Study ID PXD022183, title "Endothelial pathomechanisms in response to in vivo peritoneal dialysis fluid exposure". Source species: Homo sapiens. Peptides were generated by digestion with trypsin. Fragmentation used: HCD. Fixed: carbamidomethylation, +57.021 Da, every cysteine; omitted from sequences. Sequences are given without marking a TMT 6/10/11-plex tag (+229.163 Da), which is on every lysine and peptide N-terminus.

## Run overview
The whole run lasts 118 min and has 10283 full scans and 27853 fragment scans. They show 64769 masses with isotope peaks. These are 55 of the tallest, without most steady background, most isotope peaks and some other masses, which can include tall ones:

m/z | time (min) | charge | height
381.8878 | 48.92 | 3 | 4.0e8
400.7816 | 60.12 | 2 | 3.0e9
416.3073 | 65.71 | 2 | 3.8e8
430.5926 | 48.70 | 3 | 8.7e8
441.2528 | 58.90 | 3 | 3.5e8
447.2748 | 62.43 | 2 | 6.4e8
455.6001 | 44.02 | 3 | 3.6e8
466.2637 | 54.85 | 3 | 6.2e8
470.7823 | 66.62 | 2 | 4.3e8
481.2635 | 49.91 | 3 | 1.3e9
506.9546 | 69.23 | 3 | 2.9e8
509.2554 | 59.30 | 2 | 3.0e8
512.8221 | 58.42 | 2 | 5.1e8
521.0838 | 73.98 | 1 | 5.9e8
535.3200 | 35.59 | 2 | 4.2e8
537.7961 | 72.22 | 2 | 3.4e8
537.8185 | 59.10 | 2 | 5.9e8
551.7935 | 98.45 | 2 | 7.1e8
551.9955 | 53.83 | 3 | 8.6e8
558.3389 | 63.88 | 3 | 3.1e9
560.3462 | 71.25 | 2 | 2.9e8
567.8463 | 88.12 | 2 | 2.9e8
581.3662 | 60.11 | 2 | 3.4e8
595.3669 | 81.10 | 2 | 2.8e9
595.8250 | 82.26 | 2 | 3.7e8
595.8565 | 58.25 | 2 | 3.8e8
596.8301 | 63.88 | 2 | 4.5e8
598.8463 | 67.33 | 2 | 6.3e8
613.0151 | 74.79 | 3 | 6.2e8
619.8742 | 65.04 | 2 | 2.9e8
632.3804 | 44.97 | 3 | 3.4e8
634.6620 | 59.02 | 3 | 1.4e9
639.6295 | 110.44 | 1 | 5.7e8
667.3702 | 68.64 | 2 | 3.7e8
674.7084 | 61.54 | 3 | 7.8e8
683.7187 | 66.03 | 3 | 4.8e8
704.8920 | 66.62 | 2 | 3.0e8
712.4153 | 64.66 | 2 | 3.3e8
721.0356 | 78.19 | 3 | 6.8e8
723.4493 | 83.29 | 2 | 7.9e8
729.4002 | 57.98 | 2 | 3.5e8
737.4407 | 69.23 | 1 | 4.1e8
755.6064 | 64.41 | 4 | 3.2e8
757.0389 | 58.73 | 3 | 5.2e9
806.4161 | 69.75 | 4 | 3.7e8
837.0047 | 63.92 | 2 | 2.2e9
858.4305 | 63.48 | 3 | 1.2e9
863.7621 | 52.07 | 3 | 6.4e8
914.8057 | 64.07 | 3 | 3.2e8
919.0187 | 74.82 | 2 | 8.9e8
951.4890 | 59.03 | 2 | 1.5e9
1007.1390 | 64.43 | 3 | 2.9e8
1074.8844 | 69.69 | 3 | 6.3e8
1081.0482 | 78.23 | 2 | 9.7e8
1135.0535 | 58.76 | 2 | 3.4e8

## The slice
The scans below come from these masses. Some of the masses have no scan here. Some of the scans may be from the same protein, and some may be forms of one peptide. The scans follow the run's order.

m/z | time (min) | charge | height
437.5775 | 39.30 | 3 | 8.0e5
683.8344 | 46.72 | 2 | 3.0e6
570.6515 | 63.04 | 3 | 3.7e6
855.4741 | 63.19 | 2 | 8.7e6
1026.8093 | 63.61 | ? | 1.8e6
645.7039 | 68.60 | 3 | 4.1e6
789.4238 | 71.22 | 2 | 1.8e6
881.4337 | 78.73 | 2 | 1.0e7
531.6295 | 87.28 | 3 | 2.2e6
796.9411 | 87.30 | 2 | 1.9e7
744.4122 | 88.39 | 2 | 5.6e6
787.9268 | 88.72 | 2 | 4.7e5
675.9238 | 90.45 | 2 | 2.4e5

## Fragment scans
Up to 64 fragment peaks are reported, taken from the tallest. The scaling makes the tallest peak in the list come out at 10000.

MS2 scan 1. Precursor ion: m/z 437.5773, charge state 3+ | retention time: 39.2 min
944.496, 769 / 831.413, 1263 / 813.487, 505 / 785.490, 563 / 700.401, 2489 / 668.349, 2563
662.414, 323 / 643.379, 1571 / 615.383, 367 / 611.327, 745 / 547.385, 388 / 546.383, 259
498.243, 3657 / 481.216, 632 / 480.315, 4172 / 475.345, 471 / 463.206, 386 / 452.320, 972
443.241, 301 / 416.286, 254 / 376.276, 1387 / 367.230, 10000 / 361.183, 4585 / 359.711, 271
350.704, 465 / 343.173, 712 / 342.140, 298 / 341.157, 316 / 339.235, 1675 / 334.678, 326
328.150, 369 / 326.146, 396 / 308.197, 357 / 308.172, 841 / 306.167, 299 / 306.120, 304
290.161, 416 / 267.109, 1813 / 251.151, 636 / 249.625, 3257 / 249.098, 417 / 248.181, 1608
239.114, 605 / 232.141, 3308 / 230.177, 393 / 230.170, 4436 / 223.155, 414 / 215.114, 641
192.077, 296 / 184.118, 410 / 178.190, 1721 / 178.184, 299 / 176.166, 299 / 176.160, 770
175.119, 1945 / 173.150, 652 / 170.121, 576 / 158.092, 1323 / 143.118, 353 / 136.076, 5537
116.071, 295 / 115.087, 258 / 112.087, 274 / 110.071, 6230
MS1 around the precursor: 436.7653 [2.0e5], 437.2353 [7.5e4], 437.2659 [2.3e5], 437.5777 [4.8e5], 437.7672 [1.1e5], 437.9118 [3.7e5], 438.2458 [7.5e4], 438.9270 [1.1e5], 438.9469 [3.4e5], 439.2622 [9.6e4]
Assignments: 175.119 y1, 232.141 y2, 361.183 y3, 498.243 y4, 249.625 y4 2+, 611.327 y5, 306.167 y5 2+, 668.349 y6, 334.678 y6 2+, 831.413 y7, 944.496 y8, 367.230 b1, 184.118 b1 2+, 480.315 b2, 643.379 b3, 700.401 b4, 350.704 b4 2+, 813.487 b5, 158.092 y1-NH3, 215.114 y2-NH3, 343.173 y3-H2O, 481.216 y4-NH3, 339.235 a1, 452.320 a2, 615.383 a3, 785.490 a5, 223.155 int. LH-CO, 239.114 int. HE-CO, 249.098 int. HE-H2O, 251.151 int. LH, 267.109 int. HE, 308.172 int. GLH, 110.071 imm H, 112.087 imm R-NH3, 136.076 imm Y, 230.170 intact tag
Sequence: HLYGLHEGR, very strong
Source protein: Tenascin-X (TNXB, P22105)

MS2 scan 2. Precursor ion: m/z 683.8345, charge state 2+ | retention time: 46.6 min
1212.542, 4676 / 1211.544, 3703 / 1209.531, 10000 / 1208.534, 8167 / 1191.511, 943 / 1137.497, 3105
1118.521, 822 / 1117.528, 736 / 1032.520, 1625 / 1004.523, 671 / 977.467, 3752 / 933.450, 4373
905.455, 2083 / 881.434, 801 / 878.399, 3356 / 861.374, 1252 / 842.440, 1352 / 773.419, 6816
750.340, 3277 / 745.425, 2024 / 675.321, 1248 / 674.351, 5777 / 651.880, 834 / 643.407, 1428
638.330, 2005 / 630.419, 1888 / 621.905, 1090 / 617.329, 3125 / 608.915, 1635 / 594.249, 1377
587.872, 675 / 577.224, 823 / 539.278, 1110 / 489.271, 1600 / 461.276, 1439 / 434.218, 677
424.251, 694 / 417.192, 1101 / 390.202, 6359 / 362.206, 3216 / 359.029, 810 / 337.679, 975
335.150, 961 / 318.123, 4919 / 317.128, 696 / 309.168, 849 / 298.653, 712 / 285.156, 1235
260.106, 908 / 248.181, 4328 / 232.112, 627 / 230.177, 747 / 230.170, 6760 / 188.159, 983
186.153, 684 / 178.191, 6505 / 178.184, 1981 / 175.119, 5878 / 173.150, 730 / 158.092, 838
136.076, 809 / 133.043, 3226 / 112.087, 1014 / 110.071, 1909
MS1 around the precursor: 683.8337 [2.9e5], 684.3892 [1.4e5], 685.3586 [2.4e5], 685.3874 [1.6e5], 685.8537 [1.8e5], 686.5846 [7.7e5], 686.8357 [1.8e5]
Assignments: 175.119 y1, 335.150 y2, 434.218 y3, 594.249 y4, 750.340 y6, 878.399 y7, 977.467 y8, 390.202 b1, 489.271 b2, 617.329 b3, 674.351 b4, 773.419 b5, 933.450 b6, 1032.520 b7, 158.092 y1-NH3, 318.123 y2-NH3, 417.192 y3-NH3, 577.224 y4-NH3, 861.374 y7-NH3, 362.206 a1, 461.276 a2, 745.425 a5, 905.455 a6, 1004.523 a7, 675.321 prec-NH3 2+, 232.112 int. VC-CO, 260.106 int. VC, 285.156 int. VQG, 317.128 int. GVC, 112.087 imm R-NH3, 133.043 imm C(cam), 230.170 intact tag
Sequence: CVQGVCVCR, very strong
Source protein: Tenascin-X (TNXB, P22105)

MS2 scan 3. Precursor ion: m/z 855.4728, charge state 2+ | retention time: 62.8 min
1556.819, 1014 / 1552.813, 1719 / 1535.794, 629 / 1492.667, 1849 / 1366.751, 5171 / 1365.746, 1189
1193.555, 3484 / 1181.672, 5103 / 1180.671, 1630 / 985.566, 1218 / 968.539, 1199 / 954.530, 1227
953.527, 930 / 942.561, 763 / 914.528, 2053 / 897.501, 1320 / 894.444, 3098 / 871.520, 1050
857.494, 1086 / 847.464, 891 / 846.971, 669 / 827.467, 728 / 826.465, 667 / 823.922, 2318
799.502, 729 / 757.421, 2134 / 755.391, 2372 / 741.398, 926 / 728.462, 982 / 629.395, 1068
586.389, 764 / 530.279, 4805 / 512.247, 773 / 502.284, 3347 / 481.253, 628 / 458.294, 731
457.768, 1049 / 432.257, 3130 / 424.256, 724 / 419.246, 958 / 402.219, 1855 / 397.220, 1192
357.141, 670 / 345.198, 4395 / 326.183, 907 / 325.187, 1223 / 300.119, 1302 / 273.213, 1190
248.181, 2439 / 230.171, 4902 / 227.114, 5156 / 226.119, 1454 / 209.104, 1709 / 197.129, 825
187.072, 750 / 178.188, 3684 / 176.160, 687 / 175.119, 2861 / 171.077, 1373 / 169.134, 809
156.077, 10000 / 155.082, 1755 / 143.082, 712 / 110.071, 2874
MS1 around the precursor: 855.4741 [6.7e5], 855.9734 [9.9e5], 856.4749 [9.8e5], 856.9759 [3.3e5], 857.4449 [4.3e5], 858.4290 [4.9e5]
Assignments: 175.119 y1, 432.257 y4, 757.421 y7, 1180.671 y11, 1365.746 y13, 345.198 b1, 402.219 b2, 530.279 b3, 755.391 b5, 953.527 b7, 502.284 a3, 325.187 int. PQV, 424.256 int. PQVV, 230.171 intact tag
Sequence: DGQPQVVPVEGSLR, very strong
Source protein: Tenascin-X (TNXB, P22105)

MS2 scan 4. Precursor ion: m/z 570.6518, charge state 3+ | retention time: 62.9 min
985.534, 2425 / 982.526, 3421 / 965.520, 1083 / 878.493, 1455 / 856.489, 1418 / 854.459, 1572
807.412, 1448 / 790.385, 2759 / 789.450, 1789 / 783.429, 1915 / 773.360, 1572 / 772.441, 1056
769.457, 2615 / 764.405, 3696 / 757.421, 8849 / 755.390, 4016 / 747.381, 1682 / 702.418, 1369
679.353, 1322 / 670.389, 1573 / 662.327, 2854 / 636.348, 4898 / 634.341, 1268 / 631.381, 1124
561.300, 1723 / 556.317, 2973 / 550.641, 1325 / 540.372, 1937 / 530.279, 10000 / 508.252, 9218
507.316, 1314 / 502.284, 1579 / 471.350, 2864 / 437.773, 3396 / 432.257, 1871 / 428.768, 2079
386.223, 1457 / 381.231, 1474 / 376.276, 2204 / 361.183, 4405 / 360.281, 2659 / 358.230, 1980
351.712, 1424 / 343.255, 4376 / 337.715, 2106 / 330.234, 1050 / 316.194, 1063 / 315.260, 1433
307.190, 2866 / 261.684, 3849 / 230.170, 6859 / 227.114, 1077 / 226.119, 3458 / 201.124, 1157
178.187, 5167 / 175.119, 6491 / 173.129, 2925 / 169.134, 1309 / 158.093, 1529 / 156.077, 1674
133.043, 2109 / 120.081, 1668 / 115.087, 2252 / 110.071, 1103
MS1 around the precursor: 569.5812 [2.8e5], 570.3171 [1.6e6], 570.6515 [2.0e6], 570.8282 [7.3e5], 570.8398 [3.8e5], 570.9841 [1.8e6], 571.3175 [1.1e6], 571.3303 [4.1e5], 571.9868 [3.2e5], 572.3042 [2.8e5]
The same neutral mass as scan 3, at another charge and at about the same time. Recurring here: that scan's b3, b5, y1, y4 and y7.
Assignments: 175.119 y1, 432.257 y4, 561.300 y5, 757.421 y7, 856.489 y8, 530.279 b3, 755.390 b5, 854.459 b6, 158.093 y1-NH3, 502.284 a3, 230.170 intact tag
Sequence: DGQPQVVPVEGSLR, very strong
Source protein: Tenascin-X (TNXB, P22105)

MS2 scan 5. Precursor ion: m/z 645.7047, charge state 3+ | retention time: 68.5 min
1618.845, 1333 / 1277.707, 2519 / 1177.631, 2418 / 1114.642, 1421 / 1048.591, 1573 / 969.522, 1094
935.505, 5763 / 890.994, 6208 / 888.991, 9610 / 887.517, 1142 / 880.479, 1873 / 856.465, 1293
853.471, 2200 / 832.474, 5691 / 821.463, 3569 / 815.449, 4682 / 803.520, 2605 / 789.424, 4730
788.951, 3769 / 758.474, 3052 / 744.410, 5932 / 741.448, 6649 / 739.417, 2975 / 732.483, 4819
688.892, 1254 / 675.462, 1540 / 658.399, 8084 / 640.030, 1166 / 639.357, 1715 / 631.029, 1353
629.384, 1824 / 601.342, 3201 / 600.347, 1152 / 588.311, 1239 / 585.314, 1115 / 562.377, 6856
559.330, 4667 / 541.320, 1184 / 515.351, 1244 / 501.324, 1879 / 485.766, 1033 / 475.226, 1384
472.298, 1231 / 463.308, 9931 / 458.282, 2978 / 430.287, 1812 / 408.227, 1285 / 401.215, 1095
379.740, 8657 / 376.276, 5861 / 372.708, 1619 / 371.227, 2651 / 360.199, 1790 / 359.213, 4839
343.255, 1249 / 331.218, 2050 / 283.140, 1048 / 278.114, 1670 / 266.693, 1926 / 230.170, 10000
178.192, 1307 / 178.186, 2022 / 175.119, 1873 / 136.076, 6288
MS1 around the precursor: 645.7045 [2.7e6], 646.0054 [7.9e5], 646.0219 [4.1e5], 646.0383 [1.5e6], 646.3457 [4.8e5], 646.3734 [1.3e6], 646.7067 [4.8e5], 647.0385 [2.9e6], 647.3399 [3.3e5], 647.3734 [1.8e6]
Assignments: 376.276 y1, 266.693 y2 2+, 331.218 y3 2+, 758.474 y4, 379.740 y4 2+, 887.517 y5, 1114.642 y7, 1277.707 y8, 639.357 y8 2+, 688.892 y9 2+, 739.417 y10 2+, 788.951 y11 2+, 359.213 b1, 458.282 b2, 559.330 b3, 658.399 b4, 821.463 b5, 935.505 b6, 1048.591 b7, 1177.631 b8, 515.351 y2-NH3, 741.448 y4-NH3, 371.227 y4-NH3 2+, 541.320 b3-H2O, 430.287 a2, 640.030 prec-NH3 3+, 278.114 int. YN, 136.076 imm Y, 230.170 intact tag
Sequence: EVTVYNLEPERK, very strong
Source protein: Tenascin-X (TNXB, P22105)

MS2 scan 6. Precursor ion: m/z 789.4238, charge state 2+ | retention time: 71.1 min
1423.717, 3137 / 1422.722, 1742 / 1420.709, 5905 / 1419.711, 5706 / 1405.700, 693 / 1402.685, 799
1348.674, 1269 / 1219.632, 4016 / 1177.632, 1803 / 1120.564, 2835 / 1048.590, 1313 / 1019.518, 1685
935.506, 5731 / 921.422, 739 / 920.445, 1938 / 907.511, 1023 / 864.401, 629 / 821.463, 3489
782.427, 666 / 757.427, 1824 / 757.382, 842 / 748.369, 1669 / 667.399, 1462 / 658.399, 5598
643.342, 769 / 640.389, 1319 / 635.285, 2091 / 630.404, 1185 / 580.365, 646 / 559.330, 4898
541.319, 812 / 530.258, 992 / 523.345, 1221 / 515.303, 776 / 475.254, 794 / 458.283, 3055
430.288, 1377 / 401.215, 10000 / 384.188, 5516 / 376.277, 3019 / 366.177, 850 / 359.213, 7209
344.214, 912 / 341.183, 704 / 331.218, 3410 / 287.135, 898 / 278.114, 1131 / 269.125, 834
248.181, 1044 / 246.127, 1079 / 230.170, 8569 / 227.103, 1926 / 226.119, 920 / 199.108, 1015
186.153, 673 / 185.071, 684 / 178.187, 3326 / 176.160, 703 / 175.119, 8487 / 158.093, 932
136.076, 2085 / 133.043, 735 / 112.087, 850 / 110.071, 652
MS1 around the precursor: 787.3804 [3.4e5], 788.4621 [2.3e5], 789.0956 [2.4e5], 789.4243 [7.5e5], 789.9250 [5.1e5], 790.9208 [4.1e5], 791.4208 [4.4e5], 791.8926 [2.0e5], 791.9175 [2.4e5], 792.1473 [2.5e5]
Compared with scan 5, this peptide measures about 357.26 Da lighter. Recurring here: scan 5's b1, b2, b3, b4, b5, b6, b7 and b8. Shifted by that mass: that scan's y4 to 401.215 (y3 here), y5 to 530.258 (y4 here), y7 to 757.382 (y6 here), y8 to 920.445 (y7 here).
Assignments: 175.119 y1, 401.215 y3, 530.258 y4, 643.342 y5, 757.382 y6, 920.445 y7, 1019.518 y8, 1120.564 y9, 1219.632 y10, 359.213 b1, 458.283 b2, 559.330 b3, 658.399 b4, 821.463 b5, 935.506 b6, 1048.590 b7, 1177.632 b8, 158.093 y1-NH3, 287.135 y2-NH3, 384.188 y3-NH3, 541.319 b3-H2O, 640.389 b4-H2O, 331.218 a1, 430.288 a2, 630.404 a4, 907.511 a6, 199.108 int. EP-CO, 227.103 int. EP, 278.114 int. YN, 112.087 imm R-NH3, 136.076 imm Y, 230.170 intact tag
Sequence: EVTVYNLEPER, very strong
Source protein: Tenascin-X (TNXB, P22105)

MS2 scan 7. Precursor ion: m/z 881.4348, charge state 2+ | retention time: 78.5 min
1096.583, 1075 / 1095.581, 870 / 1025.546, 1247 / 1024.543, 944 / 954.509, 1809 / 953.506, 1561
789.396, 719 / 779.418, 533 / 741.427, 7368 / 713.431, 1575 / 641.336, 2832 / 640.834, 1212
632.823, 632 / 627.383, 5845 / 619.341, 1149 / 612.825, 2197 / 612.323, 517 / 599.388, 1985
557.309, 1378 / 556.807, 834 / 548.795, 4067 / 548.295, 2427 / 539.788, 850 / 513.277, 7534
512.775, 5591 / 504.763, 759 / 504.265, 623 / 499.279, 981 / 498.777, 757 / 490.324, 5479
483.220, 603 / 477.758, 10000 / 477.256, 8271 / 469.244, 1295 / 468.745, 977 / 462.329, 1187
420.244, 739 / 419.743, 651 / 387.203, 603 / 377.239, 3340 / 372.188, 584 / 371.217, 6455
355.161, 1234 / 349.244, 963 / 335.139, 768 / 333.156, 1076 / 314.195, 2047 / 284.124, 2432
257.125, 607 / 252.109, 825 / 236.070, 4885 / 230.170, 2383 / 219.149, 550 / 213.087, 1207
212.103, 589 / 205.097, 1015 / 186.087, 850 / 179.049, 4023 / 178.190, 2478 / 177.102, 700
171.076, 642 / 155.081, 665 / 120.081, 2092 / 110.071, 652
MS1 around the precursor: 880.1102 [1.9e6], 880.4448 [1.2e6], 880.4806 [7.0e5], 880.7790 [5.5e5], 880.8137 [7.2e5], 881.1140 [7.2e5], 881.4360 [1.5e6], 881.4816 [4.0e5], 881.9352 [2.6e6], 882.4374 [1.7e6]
Assignments: 179.049 y1, 236.070 y2, 335.139 y3, 377.239 b1, 490.324 b2, 627.383 b3, 741.427 b4, 953.506 b6, 1024.543 b7, 512.775 b7 2+, 1095.581 b8, 548.295 b8 2+, 612.323 b9 2+, 640.834 b10 2+, 504.265 b7-NH3 2+, 349.244 a1, 462.329 a2, 599.388 a3, 713.431 a4, 177.102 int. GF-CO, 186.087 int. QG, 205.097 int. GF, 212.103 int. NP, 213.087 int. PD, 252.109 int. HN, 257.125 int. AQG, 284.124 int. PDA, 333.156 int. QGF, 355.161 int. PDAA, 483.220 int. PDAAQ, 110.071 imm H, 120.081 imm F, 230.170 intact tag, 504.763 b7-NH3 2+ iso1, 954.509 b6 iso1, 1096.583 b8 iso1
Sequence: FLHNPDAAQGFVGC, very strong
Source protein: Methanethiol oxidase (SELENBP1, Q13228)

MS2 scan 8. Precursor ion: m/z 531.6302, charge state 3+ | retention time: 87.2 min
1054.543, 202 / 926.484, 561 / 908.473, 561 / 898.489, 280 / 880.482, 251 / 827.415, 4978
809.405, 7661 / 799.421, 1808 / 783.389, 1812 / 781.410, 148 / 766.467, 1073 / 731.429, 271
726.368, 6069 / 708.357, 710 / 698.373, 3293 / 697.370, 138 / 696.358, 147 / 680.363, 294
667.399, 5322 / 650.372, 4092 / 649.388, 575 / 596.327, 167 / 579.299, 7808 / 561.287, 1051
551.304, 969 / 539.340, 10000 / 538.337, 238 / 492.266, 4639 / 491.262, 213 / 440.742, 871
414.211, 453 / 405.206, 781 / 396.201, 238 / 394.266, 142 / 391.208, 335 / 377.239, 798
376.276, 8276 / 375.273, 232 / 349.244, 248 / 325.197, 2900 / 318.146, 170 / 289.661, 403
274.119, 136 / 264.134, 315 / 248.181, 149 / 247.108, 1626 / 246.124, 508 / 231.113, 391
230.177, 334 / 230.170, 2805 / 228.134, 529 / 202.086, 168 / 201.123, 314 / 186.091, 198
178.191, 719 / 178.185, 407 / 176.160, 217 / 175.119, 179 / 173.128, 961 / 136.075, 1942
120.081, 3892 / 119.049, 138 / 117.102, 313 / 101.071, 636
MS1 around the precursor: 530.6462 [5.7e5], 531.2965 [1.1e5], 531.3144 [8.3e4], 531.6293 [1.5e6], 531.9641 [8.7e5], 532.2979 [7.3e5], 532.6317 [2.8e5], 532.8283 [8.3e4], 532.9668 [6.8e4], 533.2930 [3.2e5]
Assignments: 376.276 y1, 539.340 y2, 667.399 y3, 766.467 y4, 377.239 b1, 492.266 b2, 579.299 b3, 726.368 b4, 827.415 b5, 926.484 b6, 1054.543 b7, 649.388 y3-H2O, 650.372 y3-NH3, 561.287 b3-H2O, 708.357 b4-H2O, 809.405 b5-H2O, 908.473 b6-H2O, 349.244 a1, 698.373 a4, 799.421 a5, 898.489 a6, 173.128 int. TV-CO, 201.123 int. TV, 228.134 int. VQ, 101.071 imm Q, 120.081 imm F, 136.075 imm Y, 230.170 intact tag
Sequence: FDSFTVQYK, very strong
Source protein: Tenascin-X (TNXB, P22105)

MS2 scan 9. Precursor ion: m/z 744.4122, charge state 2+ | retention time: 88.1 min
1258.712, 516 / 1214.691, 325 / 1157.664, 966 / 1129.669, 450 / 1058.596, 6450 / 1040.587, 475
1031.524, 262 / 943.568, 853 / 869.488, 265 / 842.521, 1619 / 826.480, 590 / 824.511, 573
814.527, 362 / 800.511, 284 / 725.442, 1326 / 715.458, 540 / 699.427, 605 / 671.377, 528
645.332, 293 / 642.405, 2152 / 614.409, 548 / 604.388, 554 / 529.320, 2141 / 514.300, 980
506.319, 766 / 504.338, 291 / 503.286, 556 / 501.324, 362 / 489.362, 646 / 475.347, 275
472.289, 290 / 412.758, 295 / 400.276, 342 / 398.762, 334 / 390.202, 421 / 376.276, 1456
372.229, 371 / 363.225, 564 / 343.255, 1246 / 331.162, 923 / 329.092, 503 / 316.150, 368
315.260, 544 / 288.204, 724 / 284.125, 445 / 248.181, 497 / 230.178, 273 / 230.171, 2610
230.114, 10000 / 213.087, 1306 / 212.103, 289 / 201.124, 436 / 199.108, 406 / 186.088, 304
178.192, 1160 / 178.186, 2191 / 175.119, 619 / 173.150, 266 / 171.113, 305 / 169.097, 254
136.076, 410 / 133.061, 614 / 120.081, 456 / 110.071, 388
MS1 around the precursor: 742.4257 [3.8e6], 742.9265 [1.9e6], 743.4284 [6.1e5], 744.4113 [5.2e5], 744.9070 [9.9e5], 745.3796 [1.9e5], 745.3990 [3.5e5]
Assignments: 133.061 y1, 230.114 y2, 331.162 y3, 343.255 b1, 400.276 b2, 529.320 b3, 642.405 b4, 842.521 b6, 943.568 b7, 1058.596 b8, 1157.664 b9, 1258.712 b10, 212.103 y2-H2O, 213.087 y2-NH3, 725.442 b5-H2O, 824.511 b6-H2O, 1040.587 b8-H2O, 315.260 a1, 501.324 a3, 614.409 a4, 814.527 a6, 1129.669 a9, 171.113 int. TP-CO, 199.108 int. TP, 201.124 int. TV, 316.150 int. VTD, 230.171 intact tag
Sequence: LGELTVTDVTPN, very strong
Source protein: Tenascin-X (TNXB, P22105)

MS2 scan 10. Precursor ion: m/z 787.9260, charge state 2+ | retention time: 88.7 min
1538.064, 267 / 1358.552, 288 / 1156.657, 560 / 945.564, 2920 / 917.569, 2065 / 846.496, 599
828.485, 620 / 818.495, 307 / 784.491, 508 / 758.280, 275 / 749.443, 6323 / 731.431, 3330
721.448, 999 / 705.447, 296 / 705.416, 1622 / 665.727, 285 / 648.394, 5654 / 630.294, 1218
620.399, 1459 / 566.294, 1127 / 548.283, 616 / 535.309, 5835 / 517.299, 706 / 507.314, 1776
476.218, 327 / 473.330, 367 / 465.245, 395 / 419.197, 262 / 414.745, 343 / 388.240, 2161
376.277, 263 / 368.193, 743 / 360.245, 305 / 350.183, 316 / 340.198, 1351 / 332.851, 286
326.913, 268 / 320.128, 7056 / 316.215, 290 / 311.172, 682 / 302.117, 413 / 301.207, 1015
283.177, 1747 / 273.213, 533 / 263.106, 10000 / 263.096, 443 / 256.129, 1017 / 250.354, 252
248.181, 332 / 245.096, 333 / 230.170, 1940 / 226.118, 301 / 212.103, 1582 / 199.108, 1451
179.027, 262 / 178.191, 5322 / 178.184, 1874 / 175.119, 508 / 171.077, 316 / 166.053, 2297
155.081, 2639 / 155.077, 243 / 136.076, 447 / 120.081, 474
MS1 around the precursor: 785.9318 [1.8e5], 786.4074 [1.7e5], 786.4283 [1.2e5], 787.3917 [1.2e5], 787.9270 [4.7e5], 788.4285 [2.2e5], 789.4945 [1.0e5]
Assignments: 166.053 y1, 263.106 y2, 320.128 y3, 419.197 y4, 476.218 y5, 630.294 y7, 301.207 b1, 388.240 b2, 535.309 b3, 648.394 b4, 749.443 b5, 846.496 b6, 945.564 b7, 1156.657 b10, 199.108 y2-CH4SO, 245.096 y2-H2O, 256.129 y3-CH4SO, 302.117 y3-H2O, 566.294 y7-CH4SO, 517.299 b3-H2O, 731.431 b5-H2O, 828.485 b6-H2O, 273.213 a1, 360.245 a2, 507.314 a3, 620.399 a4, 721.448 a5, 818.495 a6, 917.569 a7, 155.081 int. PG, 212.103 int. PGG, 311.172 int. VPGG, 368.193 int. PGGVG, 465.245 int. PGGVGP, 120.081 imm F, 230.170 intact tag
Sequence: ASFITPVPGGVGPM(ox), very strong
Source protein: C-1-tetrahydrofolate synthase, cytoplasmic (MTHFD1, P11586)

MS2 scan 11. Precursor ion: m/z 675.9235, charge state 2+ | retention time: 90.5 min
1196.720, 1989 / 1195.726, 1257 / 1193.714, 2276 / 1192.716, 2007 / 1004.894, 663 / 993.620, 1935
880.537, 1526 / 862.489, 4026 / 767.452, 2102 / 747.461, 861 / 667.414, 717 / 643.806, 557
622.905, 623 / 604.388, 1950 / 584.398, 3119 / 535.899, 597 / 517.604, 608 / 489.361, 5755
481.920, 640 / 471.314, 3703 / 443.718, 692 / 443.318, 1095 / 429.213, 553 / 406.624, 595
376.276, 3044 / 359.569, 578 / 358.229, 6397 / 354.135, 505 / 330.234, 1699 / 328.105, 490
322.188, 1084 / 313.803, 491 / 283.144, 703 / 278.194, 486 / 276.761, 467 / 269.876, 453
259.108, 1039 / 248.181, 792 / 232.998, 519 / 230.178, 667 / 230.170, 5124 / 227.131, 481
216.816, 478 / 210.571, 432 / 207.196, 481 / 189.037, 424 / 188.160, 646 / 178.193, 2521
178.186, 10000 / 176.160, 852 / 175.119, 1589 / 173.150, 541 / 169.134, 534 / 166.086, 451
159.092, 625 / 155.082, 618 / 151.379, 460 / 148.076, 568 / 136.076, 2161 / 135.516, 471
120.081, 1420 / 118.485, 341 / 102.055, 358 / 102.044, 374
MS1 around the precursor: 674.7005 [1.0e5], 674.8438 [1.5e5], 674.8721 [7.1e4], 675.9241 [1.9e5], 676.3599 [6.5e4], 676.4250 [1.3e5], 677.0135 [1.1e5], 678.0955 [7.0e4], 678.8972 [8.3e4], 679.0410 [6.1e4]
Assignments: 376.276 y1, 489.361 y2, 604.388 y3, 767.452 y4, 880.537 y5, 993.620 y6, 358.229 b1, 471.314 b2, 584.398 b3, 747.461 b4, 862.489 b5, 330.234 a1, 443.318 a2, 667.414 prec-NH3 2+, 136.076 imm Y, 230.170 intact tag
Sequence: QLLYDLK, very strong
Source protein: C-1-tetrahydrofolate synthase, cytoplasmic (MTHFD1, P11586)

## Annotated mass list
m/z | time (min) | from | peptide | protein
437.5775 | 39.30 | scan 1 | HLYGLHEGR | TNXB
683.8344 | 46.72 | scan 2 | CVQGVCVCR | TNXB
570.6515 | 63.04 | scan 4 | DGQPQVVPVEGSLR | TNXB
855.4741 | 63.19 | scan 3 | DGQPQVVPVEGSLR | TNXB
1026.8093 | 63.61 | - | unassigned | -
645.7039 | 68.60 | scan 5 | EVTVYNLEPERK | TNXB
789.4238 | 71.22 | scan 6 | EVTVYNLEPER | TNXB
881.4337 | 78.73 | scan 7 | FLHNPDAAQGFVGC | SELENBP1
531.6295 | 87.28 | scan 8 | FDSFTVQYK | TNXB
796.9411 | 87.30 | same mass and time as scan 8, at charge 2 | FDSFTVQYK | TNXB
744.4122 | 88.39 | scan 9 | LGELTVTDVTPN | TNXB
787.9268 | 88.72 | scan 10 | ASFITPVPGGVGPM(ox) | MTHFD1
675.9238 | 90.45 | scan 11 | QLLYDLK | MTHFD1

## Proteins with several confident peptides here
- Scans 1, 2, 3, 4, 5, 6, 8 and 9: 7 peptides of Tenascin-X (TNXB, P22105). These scans cover residues 228-236, 1399-1407, 1477-1488, 1526-1537, 1814-1827 and 2162-2170 of its 4244 residues.
- Scans 10 and 11: 2 peptides of C-1-tetrahydrofolate synthase, cytoplasmic (MTHFD1, P11586). These scans cover residues 265-278 and 813-819 of its 935 residues.